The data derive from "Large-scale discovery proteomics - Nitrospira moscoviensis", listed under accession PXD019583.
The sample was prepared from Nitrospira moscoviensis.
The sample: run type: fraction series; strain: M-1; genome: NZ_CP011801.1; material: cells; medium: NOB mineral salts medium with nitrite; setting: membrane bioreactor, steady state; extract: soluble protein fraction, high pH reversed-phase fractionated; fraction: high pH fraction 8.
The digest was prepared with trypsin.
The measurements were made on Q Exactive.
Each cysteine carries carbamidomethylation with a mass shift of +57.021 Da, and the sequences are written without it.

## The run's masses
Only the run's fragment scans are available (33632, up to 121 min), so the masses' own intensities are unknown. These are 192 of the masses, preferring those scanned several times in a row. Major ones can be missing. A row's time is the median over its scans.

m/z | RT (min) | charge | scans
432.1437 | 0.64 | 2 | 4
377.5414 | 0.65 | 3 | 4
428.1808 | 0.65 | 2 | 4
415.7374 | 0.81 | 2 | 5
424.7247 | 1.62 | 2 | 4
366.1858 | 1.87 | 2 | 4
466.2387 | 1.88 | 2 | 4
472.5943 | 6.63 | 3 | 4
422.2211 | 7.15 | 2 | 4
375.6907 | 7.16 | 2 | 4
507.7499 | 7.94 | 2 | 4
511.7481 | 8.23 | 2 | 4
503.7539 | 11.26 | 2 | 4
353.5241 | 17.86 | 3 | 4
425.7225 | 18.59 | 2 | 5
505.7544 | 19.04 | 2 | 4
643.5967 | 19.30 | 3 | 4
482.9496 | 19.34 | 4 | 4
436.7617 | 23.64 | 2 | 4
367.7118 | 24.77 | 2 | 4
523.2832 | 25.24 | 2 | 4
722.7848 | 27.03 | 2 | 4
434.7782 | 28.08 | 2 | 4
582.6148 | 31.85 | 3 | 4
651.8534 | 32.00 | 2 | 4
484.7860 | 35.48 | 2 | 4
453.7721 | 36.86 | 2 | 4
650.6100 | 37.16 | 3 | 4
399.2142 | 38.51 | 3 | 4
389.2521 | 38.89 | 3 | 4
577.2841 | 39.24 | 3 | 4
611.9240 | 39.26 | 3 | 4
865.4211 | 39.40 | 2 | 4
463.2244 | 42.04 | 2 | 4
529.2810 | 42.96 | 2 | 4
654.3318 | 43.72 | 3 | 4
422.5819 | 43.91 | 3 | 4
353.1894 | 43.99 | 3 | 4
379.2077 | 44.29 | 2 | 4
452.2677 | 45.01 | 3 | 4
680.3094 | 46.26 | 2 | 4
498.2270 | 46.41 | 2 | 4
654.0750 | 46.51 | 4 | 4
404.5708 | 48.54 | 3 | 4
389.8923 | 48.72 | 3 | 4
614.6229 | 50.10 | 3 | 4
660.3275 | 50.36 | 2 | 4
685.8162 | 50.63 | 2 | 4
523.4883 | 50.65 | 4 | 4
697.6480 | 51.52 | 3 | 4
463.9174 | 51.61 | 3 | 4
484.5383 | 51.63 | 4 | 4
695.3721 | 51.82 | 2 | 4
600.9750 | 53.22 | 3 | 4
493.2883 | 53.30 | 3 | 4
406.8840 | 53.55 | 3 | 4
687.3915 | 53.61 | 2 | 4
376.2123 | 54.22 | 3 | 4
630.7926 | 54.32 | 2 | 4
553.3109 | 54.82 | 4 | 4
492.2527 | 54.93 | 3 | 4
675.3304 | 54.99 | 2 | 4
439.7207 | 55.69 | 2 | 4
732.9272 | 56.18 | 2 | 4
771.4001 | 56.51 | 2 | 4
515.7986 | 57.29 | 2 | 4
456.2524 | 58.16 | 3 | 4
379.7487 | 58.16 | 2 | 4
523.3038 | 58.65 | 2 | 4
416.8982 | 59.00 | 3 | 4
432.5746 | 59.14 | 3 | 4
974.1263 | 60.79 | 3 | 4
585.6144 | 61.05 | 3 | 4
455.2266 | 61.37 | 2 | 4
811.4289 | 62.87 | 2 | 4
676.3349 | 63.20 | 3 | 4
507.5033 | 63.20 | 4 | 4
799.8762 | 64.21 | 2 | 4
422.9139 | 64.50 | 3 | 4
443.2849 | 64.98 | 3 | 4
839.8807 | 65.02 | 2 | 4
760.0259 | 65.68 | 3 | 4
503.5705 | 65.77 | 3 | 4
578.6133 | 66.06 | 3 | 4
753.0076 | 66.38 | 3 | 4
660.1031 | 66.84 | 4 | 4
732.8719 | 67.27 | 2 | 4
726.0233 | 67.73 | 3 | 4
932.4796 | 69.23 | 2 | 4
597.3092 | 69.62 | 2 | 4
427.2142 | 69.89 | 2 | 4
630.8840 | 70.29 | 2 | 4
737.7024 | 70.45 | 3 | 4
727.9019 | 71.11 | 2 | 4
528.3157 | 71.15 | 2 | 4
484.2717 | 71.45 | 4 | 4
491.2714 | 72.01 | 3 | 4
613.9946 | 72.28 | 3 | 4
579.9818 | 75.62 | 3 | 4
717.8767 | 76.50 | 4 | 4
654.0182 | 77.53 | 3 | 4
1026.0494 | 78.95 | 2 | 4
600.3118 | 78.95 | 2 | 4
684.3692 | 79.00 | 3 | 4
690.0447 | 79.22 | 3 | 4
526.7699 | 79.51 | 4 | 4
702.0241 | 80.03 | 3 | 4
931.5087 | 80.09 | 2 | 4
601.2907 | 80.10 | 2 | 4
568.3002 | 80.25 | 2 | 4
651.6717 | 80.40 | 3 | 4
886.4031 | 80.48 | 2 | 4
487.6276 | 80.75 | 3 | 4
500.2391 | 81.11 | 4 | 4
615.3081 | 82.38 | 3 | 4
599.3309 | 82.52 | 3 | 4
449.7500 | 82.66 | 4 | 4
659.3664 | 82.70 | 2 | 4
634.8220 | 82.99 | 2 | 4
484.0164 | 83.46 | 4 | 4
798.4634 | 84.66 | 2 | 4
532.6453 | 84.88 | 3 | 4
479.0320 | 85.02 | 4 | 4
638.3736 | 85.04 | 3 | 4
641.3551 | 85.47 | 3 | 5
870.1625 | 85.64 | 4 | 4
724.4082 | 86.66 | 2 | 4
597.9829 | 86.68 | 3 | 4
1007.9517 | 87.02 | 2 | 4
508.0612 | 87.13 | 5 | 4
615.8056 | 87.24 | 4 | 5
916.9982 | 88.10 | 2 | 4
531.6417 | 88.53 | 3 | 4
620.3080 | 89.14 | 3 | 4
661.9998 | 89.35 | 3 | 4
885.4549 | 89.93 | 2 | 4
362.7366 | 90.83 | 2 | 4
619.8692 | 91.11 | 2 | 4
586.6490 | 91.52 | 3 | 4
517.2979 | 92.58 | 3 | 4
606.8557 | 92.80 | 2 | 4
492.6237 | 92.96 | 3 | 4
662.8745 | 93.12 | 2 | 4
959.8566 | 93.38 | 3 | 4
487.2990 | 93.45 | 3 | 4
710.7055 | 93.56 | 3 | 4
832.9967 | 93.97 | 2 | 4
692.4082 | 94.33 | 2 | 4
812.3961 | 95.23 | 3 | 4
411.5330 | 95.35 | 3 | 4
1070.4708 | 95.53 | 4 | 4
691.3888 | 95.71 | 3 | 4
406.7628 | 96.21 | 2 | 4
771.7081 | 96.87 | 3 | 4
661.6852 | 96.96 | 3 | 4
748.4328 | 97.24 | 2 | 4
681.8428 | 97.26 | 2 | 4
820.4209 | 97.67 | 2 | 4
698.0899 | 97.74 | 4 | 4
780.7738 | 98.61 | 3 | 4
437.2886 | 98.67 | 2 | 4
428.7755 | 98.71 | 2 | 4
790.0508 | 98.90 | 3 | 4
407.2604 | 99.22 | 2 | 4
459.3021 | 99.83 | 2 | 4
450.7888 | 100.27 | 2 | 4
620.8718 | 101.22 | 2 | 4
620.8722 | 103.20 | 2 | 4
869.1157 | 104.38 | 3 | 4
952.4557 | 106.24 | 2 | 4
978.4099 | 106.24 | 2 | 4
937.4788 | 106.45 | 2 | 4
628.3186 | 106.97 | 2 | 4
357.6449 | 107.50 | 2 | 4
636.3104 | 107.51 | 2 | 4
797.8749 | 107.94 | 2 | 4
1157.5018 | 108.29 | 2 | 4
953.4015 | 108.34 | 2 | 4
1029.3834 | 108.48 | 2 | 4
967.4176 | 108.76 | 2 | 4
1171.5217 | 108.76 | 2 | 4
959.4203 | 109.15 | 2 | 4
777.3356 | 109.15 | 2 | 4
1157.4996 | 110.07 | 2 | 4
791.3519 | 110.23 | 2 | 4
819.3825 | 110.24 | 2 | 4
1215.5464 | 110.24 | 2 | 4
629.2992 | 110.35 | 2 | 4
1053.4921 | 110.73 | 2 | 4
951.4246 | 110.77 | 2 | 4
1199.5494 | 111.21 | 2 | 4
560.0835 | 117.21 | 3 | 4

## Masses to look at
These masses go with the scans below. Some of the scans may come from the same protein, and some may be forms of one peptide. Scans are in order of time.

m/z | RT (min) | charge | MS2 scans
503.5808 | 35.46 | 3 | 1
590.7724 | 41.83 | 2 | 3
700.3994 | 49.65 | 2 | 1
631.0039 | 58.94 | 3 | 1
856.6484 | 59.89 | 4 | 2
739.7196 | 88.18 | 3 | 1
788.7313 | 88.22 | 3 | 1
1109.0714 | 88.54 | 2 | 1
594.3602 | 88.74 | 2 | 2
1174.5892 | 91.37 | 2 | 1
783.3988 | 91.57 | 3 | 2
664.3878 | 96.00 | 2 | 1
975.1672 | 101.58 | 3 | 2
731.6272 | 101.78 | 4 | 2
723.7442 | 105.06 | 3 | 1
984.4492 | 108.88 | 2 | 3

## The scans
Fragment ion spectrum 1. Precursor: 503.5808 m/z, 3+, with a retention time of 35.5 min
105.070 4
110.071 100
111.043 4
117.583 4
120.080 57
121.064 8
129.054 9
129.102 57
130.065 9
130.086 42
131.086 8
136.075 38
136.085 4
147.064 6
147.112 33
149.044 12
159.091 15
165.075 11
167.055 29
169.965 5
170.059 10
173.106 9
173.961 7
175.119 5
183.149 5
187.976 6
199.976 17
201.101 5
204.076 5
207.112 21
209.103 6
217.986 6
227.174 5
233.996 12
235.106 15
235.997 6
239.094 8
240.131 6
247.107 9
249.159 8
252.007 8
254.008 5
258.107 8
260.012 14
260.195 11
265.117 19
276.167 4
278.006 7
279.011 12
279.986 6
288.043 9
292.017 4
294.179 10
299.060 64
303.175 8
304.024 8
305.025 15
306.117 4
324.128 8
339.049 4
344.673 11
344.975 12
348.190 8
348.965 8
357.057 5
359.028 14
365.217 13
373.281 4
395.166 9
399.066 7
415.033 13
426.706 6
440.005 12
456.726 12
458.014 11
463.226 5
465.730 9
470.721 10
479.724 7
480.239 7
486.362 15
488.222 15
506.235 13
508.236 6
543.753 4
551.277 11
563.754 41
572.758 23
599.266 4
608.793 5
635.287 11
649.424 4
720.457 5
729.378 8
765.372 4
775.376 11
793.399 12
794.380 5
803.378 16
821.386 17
Top hit: EYGRFPAHADAFK
Estimated probability: 99%
Protein: Uncharacterized protein (NITMOv2_0519, A0A0K2G7Q4)
What each peak is: 147.112 = y(1), 294.179 = y(2), 365.217 = y(3), 480.239 = y(4), 551.277 = y(5), 344.673 = y(6) 2+, 506.235 = b(4), 821.386 = b(7), 479.724 = b(8) 2+, 572.758 = b(10) 2+, 129.102 = y(1)-H2O, 130.086 = y(1)-NH3, 276.167 = y(2)-H2O, 348.190 = y(3)-NH3, 488.222 = b(4)-H2O, 635.287 = b(5)-H2O, 803.378 = b(7)-H2O, 470.721 = b(8)-H2O 2+, 563.754 = b(10)-H2O 2+, 599.266 = b(11)-H2O 2+, 265.117 = a(2), 793.399 = a(7), 209.103 = int AH, 258.107 = int ADA, 324.128 = int HAD, 395.166 = int AHAD, 110.071 = imm. H, 120.080 = imm. F, 136.075 = imm. Y

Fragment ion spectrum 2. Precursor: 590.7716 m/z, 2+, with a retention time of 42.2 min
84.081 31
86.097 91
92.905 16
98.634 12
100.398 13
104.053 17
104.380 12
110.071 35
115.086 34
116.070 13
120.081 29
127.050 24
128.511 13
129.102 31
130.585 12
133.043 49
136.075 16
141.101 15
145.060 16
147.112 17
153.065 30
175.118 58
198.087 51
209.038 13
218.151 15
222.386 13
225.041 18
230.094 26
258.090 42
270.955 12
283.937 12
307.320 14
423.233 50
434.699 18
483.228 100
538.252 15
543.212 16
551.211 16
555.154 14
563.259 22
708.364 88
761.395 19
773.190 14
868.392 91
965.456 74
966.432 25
Top hit: GSAPCGLDTFR
Estimated probability: 99%
Protein: Uncharacterized protein (NITMOv2_0519, A0A0K2G7Q4)
What each peak is: 175.118 = y(1), 423.233 = y(3), 538.252 = y(4), 708.364 = y(6), 868.392 = y(7), 434.699 = y(7) 2+, 965.456 = y(8), 483.228 = y(8) 2+, 145.060 = b(2), 127.050 = b(2)-H2O, 198.087 = b(3)-H2O, 230.094 = int PC-CO, 258.090 = int PC, 86.097 = imm. L/I, 120.081 = imm. F, 133.043 = imm. C(cam)

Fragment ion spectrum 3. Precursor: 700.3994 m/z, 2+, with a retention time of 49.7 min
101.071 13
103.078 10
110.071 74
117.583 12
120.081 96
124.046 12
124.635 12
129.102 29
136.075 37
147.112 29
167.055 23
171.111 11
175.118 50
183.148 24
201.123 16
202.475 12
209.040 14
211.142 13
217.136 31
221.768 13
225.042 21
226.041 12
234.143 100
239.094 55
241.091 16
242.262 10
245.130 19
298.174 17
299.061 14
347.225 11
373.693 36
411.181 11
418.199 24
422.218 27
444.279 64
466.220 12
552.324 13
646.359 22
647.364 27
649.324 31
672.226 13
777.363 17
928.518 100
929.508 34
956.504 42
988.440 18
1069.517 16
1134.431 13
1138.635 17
Top hit: YRSELPPIPLSK
Estimated probability: 99%
Protein: Uncharacterized protein (NITMOv2_0519, A0A0K2G7Q4)
What each peak is: 147.112 = y(1), 234.143 = y(2), 347.225 = y(3), 444.279 = y(4), 649.324 = b(5), 373.693 = b(6) 2+, 422.218 = b(7) 2+, 956.504 = b(8), 129.102 = y(1)-H2O, 928.518 = a(8), 298.174 = int PLS, 136.075 = imm. Y

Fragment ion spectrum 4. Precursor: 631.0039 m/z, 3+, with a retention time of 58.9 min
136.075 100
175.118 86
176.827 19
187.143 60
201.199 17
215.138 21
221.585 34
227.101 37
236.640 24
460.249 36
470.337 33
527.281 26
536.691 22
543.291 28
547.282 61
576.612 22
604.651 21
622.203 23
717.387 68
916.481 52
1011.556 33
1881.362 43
Top hit: TGLLRPATSNYGLSLGDR
Estimated probability: 90%
Protein: PIN domain-containing protein (NITMOv2_3011, A0A0K2GEP3)
What each peak is: 175.118 = y(1), 460.249 = y(4), 547.282 = y(5), 717.387 = y(7), 1011.556 = b(10), 136.075 = imm. Y

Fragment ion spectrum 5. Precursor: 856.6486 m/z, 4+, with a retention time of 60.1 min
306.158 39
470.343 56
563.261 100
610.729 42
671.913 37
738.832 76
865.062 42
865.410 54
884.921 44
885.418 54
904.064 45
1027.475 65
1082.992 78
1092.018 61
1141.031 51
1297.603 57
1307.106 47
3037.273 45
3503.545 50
Top hit: AQANESLDGPSAVQVADRHPGPFEAQADQEMR picked at isotope +2
Estimated probability: 55%
Also possible: none of these 45%
Protein: Putative RNA polymerase sigma factor, sigma-24-like protein (NITMOv2_2457, A0A0K2GD37), if the peptide is right
What each peak is: 306.158 = y(2), 563.261 = y(4), 884.921 = y(15) 2+, 1027.475 = y(18) 2+, 1141.031 = y(20) 2+, 865.062 = y(24) 3+, 1082.992 = y(19)-NH3 2+, 885.418 = y(15) 2+ M+1

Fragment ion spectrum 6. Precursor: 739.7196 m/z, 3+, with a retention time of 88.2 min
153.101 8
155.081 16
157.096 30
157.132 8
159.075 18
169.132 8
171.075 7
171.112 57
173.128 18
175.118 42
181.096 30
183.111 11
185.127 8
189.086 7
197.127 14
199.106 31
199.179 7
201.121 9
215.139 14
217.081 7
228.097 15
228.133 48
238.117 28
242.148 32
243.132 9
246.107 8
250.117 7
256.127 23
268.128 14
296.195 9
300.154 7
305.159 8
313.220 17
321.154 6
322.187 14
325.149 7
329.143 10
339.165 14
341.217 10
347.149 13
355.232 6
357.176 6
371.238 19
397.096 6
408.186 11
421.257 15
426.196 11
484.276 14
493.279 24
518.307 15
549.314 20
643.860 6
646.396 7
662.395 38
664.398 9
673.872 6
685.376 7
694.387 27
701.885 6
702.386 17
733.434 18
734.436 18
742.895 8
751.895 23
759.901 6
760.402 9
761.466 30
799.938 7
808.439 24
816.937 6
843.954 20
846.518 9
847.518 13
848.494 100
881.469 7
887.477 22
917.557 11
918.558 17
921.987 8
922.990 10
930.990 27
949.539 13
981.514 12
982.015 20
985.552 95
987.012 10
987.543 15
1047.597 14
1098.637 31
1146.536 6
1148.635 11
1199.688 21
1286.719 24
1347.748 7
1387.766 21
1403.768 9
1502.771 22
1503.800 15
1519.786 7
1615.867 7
Top hit: TGPTSSALDTSTLHSVLQVFR
Estimated probability: 99%
Protein: Uncharacterized protein (NITMOv2_0519, A0A0K2G7Q4)
What each peak is: 175.118 = y(1), 322.187 = y(2), 421.257 = y(3), 549.314 = y(4), 662.395 = y(5), 761.466 = y(6), 848.494 = y(7), 985.552 = y(8), 493.279 = y(8) 2+, 1098.637 = y(9), 1199.688 = y(10), 1286.719 = y(11), 643.860 = y(11) 2+, 1387.766 = y(12), 694.387 = y(12) 2+, 1502.771 = y(13), 751.895 = y(13) 2+, 1615.867 = y(14), 808.439 = y(14) 2+, 843.954 = y(15) 2+, 887.477 = y(16) 2+, 930.990 = y(17) 2+, 981.514 = y(18) 2+, 159.075 = b(2), 256.127 = b(3), 357.176 = b(4), 305.159 = y(2)-NH3, 484.276 = y(8)-H2O 2+, 685.376 = y(12)-H2O 2+, 742.895 = y(13)-H2O 2+, 799.938 = y(14)-NH3 2+, 921.987 = y(17)-H2O 2+, 238.117 = b(3)-H2O, 339.165 = b(4)-H2O, 426.196 = b(5)-H2O, 228.133 = a(3), 155.081 = int GP, 157.132 = int AL-CO, 171.075 = int TS-H2O, 171.112 = int PT-CO, 181.096 = int PT-H2O, 185.127 = int AL, 189.086 = int TS, 197.127 = int TL-H2O, 199.106 = int PT, 215.139 = int TL, 217.081 = int DT, 228.097 = int SSA-H2O, 242.148 = int LQ, 246.107 = int SSA, 300.154 = int ALD, 982.015 = y(18) 2+ M+1
Likely also present: VGALLELDGPTTEALSKFPVR [z=3] - 157.096 = b(2), 341.217 = b(4), 371.238 = y(3), 518.307 = y(4), 646.396 = y(5), 733.434 = y(6), 846.518 = y(7), 917.557 = y(8)

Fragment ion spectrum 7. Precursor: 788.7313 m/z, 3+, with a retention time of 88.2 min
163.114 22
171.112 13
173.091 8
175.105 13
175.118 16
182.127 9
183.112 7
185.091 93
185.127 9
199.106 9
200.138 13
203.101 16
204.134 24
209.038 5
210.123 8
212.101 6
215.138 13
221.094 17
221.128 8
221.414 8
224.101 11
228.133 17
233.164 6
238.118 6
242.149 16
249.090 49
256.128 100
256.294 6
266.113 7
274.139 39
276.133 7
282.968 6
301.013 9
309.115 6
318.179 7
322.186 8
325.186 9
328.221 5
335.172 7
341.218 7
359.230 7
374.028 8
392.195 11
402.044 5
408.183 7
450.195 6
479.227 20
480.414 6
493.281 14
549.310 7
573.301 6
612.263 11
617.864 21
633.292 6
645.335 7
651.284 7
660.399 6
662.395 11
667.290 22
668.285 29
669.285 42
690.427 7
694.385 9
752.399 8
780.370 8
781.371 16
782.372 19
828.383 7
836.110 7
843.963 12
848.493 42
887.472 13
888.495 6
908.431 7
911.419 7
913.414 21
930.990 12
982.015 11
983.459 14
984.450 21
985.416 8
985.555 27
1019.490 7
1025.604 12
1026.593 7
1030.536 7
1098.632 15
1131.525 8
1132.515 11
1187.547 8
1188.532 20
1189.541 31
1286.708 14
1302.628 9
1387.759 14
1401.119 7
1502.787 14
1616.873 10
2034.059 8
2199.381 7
Against scan 6, this peptide measures about 147.04 Da heavier. Recurring here: that scan's y(9), y(11), y(12), y(12) 2+, y(13), y(15) 2+, y(16) 2+ and y(17) 2+.
Top hit: M[Oxidation]TGPTSSALDTSTLHSVLQVFR
Estimated probability: 99%
Protein: Uncharacterized protein (NITMOv2_0519, A0A0K2G7Q4)
What each peak is: 175.118 = y(1), 322.186 = y(2), 549.310 = y(4), 662.395 = y(5), 848.493 = y(7), 985.555 = y(8), 493.281 = y(8) 2+, 1098.632 = y(9), 1286.708 = y(11), 1387.759 = y(12), 694.385 = y(12) 2+, 1502.787 = y(13), 843.963 = y(15) 2+, 887.472 = y(16) 2+, 930.990 = y(17) 2+, 249.090 = b(2), 908.431 = b(18) 2+, 185.091 = b(2)-CH4SO, 221.094 = a(2), 238.118 = int TGP-H2O, 256.128 = int TGP, 341.218 = int VLQ

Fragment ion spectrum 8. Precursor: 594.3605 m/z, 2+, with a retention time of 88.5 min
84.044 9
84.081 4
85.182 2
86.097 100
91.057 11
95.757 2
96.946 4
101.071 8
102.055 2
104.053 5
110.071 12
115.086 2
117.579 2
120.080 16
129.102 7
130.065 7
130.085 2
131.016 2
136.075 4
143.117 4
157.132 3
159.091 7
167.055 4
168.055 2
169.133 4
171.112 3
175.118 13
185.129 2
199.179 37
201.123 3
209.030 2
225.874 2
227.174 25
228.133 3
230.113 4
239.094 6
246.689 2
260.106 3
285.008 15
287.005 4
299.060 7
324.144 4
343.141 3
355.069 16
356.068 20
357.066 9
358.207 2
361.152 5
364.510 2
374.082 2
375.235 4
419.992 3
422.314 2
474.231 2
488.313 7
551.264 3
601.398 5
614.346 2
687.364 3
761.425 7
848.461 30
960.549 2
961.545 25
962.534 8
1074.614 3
Top hit: ILISCLLSLR
Estimated probability: 99%
Protein: Endonuclease III (nth, A0A0K2GJT8)
What each peak is: 175.118 = y(1), 375.235 = y(3), 488.313 = y(4), 601.398 = y(5), 761.425 = y(6), 848.461 = y(7), 961.545 = y(8), 1074.614 = y(9), 227.174 = b(2), 358.207 = y(3)-NH3, 199.179 = a(2), 201.123 = int IS, 343.141 = int ISC-H2O, 361.152 = int ISC, 474.231 = int LISC, 86.097 = imm. L/I

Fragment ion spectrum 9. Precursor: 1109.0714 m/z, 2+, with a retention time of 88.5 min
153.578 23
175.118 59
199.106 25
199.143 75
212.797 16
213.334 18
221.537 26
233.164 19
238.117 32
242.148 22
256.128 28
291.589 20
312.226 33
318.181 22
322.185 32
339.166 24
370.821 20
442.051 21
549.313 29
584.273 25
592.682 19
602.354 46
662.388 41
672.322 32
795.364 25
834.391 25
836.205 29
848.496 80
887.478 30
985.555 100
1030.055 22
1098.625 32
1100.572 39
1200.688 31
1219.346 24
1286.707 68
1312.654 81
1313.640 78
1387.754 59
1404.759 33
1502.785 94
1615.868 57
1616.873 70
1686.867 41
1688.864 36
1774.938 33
The same neutral mass as scan 6, at another charge and at about the same time. Shared peaks include that scan's y(7), y(8), y(9), y(11), y(12), y(13), y(14) and y(16) 2+.
Top hit: TGPTSSALDTSTLHSVLQVFR
Estimated probability: 99%
Protein: Uncharacterized protein (NITMOv2_0519, A0A0K2G7Q4)
What each peak is: 175.118 = y(1), 322.185 = y(2), 549.313 = y(4), 662.388 = y(5), 848.496 = y(7), 985.555 = y(8), 1098.625 = y(9), 1286.707 = y(11), 1387.754 = y(12), 1502.785 = y(13), 1615.868 = y(14), 887.478 = y(16) 2+, 1030.055 = y(19) 2+, 256.128 = b(3), 238.117 = b(3)-H2O, 339.166 = b(4)-H2O, 584.273 = b(7)-H2O, 1100.572 = prec-NH3 2+, 199.106 = int PT, 242.148 = int LQ, 1616.873 = y(14) M+1

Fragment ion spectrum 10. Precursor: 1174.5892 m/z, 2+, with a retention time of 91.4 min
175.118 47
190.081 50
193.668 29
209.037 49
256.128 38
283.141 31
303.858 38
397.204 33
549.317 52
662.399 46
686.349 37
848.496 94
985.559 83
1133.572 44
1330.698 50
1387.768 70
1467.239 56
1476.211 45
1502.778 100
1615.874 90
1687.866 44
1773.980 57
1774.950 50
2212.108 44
Compared with scan 7, the neutral mass is about 16.01 Da lighter. Recurring here: that scan's y(1), y(4), y(5), y(7), y(8), y(12) and y(13).
Top hit: MTGPTSSALDTSTLHSVLQVFR
Estimated probability: 90%
Protein: Uncharacterized protein (NITMOv2_0519, A0A0K2G7Q4)
What each peak is: 175.118 = y(1), 549.317 = y(4), 662.399 = y(5), 848.496 = y(7), 985.559 = y(8), 1387.768 = y(12), 1502.778 = y(13), 1615.874 = y(14), 1773.980 = y(16), 256.128 = int TGP

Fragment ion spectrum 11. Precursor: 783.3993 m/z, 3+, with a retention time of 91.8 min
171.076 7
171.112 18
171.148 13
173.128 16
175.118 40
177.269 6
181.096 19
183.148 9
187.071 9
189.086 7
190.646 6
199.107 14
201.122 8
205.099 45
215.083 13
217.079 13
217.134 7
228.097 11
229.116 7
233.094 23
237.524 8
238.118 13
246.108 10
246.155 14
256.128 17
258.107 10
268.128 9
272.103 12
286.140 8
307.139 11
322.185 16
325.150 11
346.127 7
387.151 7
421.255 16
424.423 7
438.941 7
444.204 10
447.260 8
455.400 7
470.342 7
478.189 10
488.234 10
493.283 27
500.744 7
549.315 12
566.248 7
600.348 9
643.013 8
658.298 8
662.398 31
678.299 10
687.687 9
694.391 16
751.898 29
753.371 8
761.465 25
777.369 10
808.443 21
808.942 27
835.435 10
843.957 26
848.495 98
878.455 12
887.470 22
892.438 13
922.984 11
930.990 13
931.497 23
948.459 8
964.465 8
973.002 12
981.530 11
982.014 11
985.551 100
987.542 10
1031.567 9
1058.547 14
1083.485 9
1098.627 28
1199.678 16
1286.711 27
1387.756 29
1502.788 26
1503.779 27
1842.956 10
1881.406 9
Same neutral mass as scan 10, in a different charge state and at about the same time. Recurring here: scan 10's y(1), y(4), y(5), y(7), y(8), y(12) and y(13).
Top hit: MTGPTSSALDTSTLHSVLQVFR
Estimated probability: 99%
Protein: Uncharacterized protein (NITMOv2_0519, A0A0K2G7Q4)
What each peak is: 175.118 = y(1), 322.185 = y(2), 421.255 = y(3), 549.315 = y(4), 662.398 = y(5), 761.465 = y(6), 848.495 = y(7), 985.551 = y(8), 493.283 = y(8) 2+, 1098.627 = y(9), 1199.678 = y(10), 600.348 = y(10) 2+, 1286.711 = y(11), 1387.756 = y(12), 694.391 = y(12) 2+, 1502.788 = y(13), 751.898 = y(13) 2+, 808.443 = y(14) 2+, 843.957 = y(15) 2+, 887.470 = y(16) 2+, 930.990 = y(17) 2+, 981.530 = y(18) 2+, 1058.547 = y(20) 2+, 233.094 = b(2), 964.465 = b(19) 2+, 835.435 = y(15)-NH3 2+, 1842.956 = y(17)-H2O, 973.002 = y(18)-NH3 2+, 215.083 = b(2)-H2O, 272.103 = b(3)-H2O, 205.099 = a(2), 171.076 = int TS-H2O, 171.112 = int PT-CO, 181.096 = int PT-H2O, 189.086 = int TS, 199.107 = int PT, 201.122 = int LD-CO, 217.079 = int DT, 228.097 = int SSA-H2O, 229.116 = int LD, 238.118 = int TGP-H2O, 246.108 = int SSA, 256.128 = int TGP, 268.128 = int PTS-H2O, 286.140 = int PTS, 444.204 = int PTSSA, 808.942 = y(14) 2+ M+1, 931.497 = y(17) 2+ M+1, 1503.779 = y(13) M+1

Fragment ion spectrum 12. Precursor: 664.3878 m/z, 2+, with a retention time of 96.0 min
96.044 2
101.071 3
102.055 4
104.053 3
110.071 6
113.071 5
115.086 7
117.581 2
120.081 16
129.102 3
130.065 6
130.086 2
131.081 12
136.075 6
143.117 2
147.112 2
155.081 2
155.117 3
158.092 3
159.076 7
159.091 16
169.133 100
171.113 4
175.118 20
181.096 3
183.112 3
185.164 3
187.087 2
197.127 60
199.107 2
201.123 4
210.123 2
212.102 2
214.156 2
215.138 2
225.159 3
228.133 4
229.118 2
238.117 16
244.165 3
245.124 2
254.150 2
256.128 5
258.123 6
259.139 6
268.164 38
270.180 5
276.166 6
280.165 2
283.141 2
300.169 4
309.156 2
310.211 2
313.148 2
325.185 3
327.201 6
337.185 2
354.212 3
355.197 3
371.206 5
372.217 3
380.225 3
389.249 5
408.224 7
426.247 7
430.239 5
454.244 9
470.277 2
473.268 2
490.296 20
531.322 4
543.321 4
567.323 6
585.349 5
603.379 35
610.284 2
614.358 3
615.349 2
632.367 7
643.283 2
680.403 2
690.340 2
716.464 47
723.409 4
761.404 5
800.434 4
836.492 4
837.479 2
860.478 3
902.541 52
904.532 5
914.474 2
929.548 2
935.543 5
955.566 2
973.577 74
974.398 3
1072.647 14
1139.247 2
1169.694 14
Top hit: GTPVAWLITLTR
Estimated probability: 99%
Protein: Putative RNA polymerase sigma factor, sigma-24-like protein (NITMOv2_2457, A0A0K2GD37)
What each peak is: 175.118 = y(1), 276.166 = y(2), 389.249 = y(3), 490.296 = y(4), 603.379 = y(5), 716.464 = y(6), 902.541 = y(7), 973.577 = y(8), 1072.647 = y(9), 1169.694 = y(10), 585.349 = y(10) 2+, 159.076 = b(2), 256.128 = b(3), 355.197 = b(4), 158.092 = y(1)-NH3, 259.139 = y(2)-NH3, 473.268 = y(4)-NH3, 955.566 = y(8)-H2O, 238.117 = b(3)-H2O, 337.185 = b(4)-H2O, 408.224 = b(5)-H2O, 131.081 = a(2), 228.133 = a(3), 327.201 = a(4), 143.117 = int VA-CO, 169.133 = int PV-CO, 171.113 = int VA, 181.096 = int TP-H2O, 197.127 = int PV, 199.107 = int TP, 215.138 = int IT, 258.123 = int AW, 268.164 = int PVA, 300.169 = int WL, 371.206 = int AWL, 454.244 = int PVAW, 470.277 = int VAWL, 567.323 = int PVAWL, 159.091 = imm. W

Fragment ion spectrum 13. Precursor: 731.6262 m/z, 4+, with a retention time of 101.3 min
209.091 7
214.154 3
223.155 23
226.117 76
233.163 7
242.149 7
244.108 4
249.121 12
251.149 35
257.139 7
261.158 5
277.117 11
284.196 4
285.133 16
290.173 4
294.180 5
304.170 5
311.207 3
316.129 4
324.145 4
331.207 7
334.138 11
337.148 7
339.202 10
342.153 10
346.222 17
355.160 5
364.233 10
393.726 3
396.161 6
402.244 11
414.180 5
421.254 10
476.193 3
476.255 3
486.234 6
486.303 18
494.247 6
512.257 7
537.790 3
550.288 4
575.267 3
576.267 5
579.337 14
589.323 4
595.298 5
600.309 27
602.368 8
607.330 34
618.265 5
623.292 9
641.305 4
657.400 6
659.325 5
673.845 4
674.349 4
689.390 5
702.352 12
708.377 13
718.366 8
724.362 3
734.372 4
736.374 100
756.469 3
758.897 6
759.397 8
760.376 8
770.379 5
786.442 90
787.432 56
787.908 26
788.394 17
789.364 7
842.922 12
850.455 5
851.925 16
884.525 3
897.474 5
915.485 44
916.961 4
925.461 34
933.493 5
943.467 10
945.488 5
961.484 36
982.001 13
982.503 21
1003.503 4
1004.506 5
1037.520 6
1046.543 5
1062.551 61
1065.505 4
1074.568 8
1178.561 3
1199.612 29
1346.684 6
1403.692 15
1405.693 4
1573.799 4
Top hit: HLLGWEPQIFEGLGFHFEPSSIAGVR
Estimated probability: 99%
Protein: Uncharacterized protein (NITMOv2_0519, A0A0K2G7Q4)
What each peak is: 331.207 = y(3), 402.244 = y(4), 689.390 = y(7), 786.442 = y(8), 393.726 = y(8) 2+, 915.485 = y(9), 1062.551 = y(10), 1199.612 = y(11), 600.309 = y(11) 2+, 1346.684 = y(12), 673.845 = y(12) 2+, 1403.692 = y(13), 702.352 = y(13) 2+, 758.897 = y(14) 2+, 1573.799 = y(15), 851.925 = y(16) 2+, 925.461 = y(17) 2+, 982.001 = y(18) 2+, 251.149 = b(2), 364.233 = b(3), 421.254 = b(4), 607.330 = b(5), 304.170 = b(5) 2+, 736.374 = b(6), 961.484 = b(8), 1074.568 = b(9), 537.790 = b(9) 2+, 897.474 = y(9)-H2O, 842.922 = y(16)-H2O 2+, 1037.520 = y(19)-NH3 2+, 346.222 = b(3)-H2O, 589.323 = b(5)-H2O, 718.366 = b(6)-H2O, 943.467 = b(8)-H2O, 223.155 = a(2), 579.337 = a(5), 708.377 = a(6), 933.493 = a(8), 214.154 = int QI-CO, 226.117 = int PQ, 233.163 = int IF-CO, 242.149 = int QI, 244.108 = int GW, 249.121 = int FE-CO, 257.139 = int FH-CO, 261.158 = int IF, 277.117 = int FE, 284.196 = int LLG, 285.133 = int FH, 316.129 = int WE, 334.138 = int FEG, 337.148 = int EPQ-H2O, 339.202 = int PQI, 342.153 = int GFH, 355.160 = int EPQ, 486.234 = int LGWE, 674.349 = y(12) 2+ M+1, 759.397 = y(14) 2+ M+1, 982.503 = y(18) 2+ M+1

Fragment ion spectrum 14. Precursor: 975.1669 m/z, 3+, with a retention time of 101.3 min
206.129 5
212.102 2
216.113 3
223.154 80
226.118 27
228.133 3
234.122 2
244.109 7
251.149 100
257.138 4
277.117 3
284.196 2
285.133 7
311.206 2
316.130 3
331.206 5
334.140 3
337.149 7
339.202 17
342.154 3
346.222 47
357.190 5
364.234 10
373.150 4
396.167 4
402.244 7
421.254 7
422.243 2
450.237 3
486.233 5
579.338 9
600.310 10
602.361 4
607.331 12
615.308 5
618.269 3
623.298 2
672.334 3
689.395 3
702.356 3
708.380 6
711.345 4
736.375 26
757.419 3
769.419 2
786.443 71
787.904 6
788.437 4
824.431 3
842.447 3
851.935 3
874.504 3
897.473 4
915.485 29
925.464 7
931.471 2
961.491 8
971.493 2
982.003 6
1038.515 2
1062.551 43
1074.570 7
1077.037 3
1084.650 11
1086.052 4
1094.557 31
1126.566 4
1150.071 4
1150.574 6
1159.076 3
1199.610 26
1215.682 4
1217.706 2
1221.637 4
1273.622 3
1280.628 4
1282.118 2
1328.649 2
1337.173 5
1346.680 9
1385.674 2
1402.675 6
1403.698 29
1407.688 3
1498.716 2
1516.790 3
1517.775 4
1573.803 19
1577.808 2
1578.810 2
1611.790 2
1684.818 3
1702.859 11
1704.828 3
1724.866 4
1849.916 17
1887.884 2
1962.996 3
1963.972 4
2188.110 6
The same neutral mass as scan 13, at another charge and at about the same time. The peaks in common include that scan's y(11) 2+, y(12), y(13), y(13) 2+, y(15), y(16) 2+, y(17) 2+ and y(18) 2+.
Top hit: HLLGWEPQIFEGLGFHFEPSSIAGVR
Estimated probability: 99%
Protein: Uncharacterized protein (NITMOv2_0519, A0A0K2G7Q4)
What each peak is: 331.206 = y(3), 402.244 = y(4), 602.361 = y(6), 689.395 = y(7), 786.443 = y(8), 915.485 = y(9), 1062.551 = y(10), 1199.610 = y(11), 600.310 = y(11) 2+, 1346.680 = y(12), 1403.698 = y(13), 702.356 = y(13) 2+, 1516.790 = y(14), 1573.803 = y(15), 1702.859 = y(16), 851.935 = y(16) 2+, 1849.916 = y(17), 925.464 = y(17) 2+, 1962.996 = y(18), 982.003 = y(18) 2+, 2188.110 = y(20), 1094.557 = y(20) 2+, 1159.076 = y(21) 2+, 1280.628 = y(23) 2+, 1337.173 = y(24) 2+, 251.149 = b(2), 364.234 = b(3), 421.254 = b(4), 607.331 = b(5), 736.375 = b(6), 961.491 = b(8), 1074.570 = b(9), 1221.637 = b(10), 1407.688 = b(12), 1577.808 = b(14), 1724.866 = b(15), 931.471 = b(16) 2+, 769.419 = y(8)-NH3, 897.473 = y(9)-H2O, 1086.052 = y(20)-NH3 2+, 1150.071 = y(21)-H2O 2+, 1150.574 = y(21)-NH3 2+, 346.222 = b(3)-H2O, 223.154 = a(2), 579.338 = a(5), 708.380 = a(6), 216.113 = int GW-CO, 226.118 = int PQ, 228.133 = int GLG, 244.109 = int GW, 257.138 = int FH-CO, 277.117 = int FE, 284.196 = int LLG, 285.133 = int FH, 316.130 = int WE, 334.140 = int FEG, 339.202 = int PQI, 342.154 = int GFH, 357.190 = int LGW, 373.150 = int GWE, 486.233 = int LGWE, 615.308 = int PQIFE, 672.334 = int PQIFEG, 1578.810 = b(14) M+1

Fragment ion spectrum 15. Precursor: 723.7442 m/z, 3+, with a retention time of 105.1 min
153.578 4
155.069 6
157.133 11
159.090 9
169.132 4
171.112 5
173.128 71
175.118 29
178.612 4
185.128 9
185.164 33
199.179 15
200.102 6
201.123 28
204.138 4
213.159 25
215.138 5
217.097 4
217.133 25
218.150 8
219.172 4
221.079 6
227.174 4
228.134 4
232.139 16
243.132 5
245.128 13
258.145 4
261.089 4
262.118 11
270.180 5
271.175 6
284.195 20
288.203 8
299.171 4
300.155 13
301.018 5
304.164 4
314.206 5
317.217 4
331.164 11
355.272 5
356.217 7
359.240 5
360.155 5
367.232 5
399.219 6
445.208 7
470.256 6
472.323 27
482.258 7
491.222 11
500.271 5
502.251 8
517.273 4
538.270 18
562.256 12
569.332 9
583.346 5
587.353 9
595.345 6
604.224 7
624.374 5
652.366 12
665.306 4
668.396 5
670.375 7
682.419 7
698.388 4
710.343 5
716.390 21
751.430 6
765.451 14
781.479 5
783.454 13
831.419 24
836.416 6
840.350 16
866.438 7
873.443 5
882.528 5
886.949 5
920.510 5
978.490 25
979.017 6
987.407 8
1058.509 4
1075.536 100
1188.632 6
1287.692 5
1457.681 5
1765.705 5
Top hit: TVLGELGLVVIPFDEDLALR
Estimated probability: 99%
Protein: PIN domain-containing protein (NITMOv2_3011, A0A0K2GEP3)
What each peak is: 175.118 = y(1), 288.203 = y(2), 359.240 = y(3), 472.323 = y(4), 587.353 = y(5), 716.390 = y(6), 831.419 = y(7), 978.490 = y(8), 1075.536 = y(9), 538.270 = y(9) 2+, 1188.632 = y(10), 1287.692 = y(11), 201.123 = b(2), 314.206 = b(3), 500.271 = b(5), 670.375 = b(7), 783.454 = b(8), 882.528 = b(9), 271.175 = y(2)-NH3, 569.332 = y(5)-H2O, 698.388 = y(6)-H2O, 1058.509 = y(9)-NH3, 482.258 = b(5)-H2O, 595.345 = b(6)-H2O, 652.366 = b(7)-H2O, 765.451 = b(8)-H2O, 173.128 = a(2), 157.133 = int LA-CO, 171.112 = int LG, 185.128 = int LA, 185.164 = int VL-CO, 213.159 = int VL, 215.138 = int EL-CO, 217.133 = int PF-CO, 243.132 = int EL, 245.128 = int PF, 270.180 = int VLG, 284.195 = int LGL, 300.155 = int LGE, 360.155 = int PFD, 604.224 = int PFDED

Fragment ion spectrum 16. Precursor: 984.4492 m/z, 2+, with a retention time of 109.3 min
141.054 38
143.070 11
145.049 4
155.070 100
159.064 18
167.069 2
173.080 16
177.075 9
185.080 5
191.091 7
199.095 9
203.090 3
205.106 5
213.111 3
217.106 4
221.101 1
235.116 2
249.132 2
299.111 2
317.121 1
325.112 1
Top hit: unknown

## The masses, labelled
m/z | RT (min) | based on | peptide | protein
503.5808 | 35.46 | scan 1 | EYGRFPAHADAFK | Uncharacterized protein (A0A0K2G7Q4)
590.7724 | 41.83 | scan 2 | GSAPCGLDTFR | Uncharacterized protein (A0A0K2G7Q4)
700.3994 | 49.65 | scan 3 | YRSELPPIPLSK | Uncharacterized protein (A0A0K2G7Q4)
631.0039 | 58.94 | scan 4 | TGLLRPATSNYGLSLGDR | PIN domain-containing protein (A0A0K2GEP3)
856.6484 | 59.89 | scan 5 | AQANESLDGPSAVQVADRHPGPFEAQADQEMR picked at isotope +2 (uncertain) | Putative RNA polymerase sigma factor, sigma-24-like protein (A0A0K2GD37), if the peptide is right
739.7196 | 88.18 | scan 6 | TGPTSSALDTSTLHSVLQVFR | Uncharacterized protein (A0A0K2G7Q4)
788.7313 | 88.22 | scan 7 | M[Oxidation]TGPTSSALDTSTLHSVLQVFR | Uncharacterized protein (A0A0K2G7Q4)
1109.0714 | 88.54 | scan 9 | TGPTSSALDTSTLHSVLQVFR | Uncharacterized protein (A0A0K2G7Q4)
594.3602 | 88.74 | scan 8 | ILISCLLSLR | nth
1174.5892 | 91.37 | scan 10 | MTGPTSSALDTSTLHSVLQVFR | Uncharacterized protein (A0A0K2G7Q4)
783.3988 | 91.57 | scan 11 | MTGPTSSALDTSTLHSVLQVFR | Uncharacterized protein (A0A0K2G7Q4)
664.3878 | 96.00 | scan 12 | GTPVAWLITLTR | Putative RNA polymerase sigma factor, sigma-24-like protein (A0A0K2GD37)
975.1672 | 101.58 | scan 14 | HLLGWEPQIFEGLGFHFEPSSIAGVR | Uncharacterized protein (A0A0K2G7Q4)
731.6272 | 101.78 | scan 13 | HLLGWEPQIFEGLGFHFEPSSIAGVR | Uncharacterized protein (A0A0K2G7Q4)
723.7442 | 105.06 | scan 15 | TVLGELGLVVIPFDEDLALR | PIN domain-containing protein (A0A0K2GEP3)
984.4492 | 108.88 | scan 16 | unknown | -

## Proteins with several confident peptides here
- Scans 1, 2, 3, 6, 7, 9, 10, 11, 13 and 14: 6 peptides of Uncharacterized protein (NITMOv2_0519, A0A0K2G7Q4). These scans cover residues 1-22, 42-53, 199-209, 271-296 and 373-385 of its 438 residues.
- Scans 4 and 15: 2 peptides of PIN domain-containing protein (NITMOv2_3011, A0A0K2GEP3). These scans cover residues 57-94 of its 127 residues.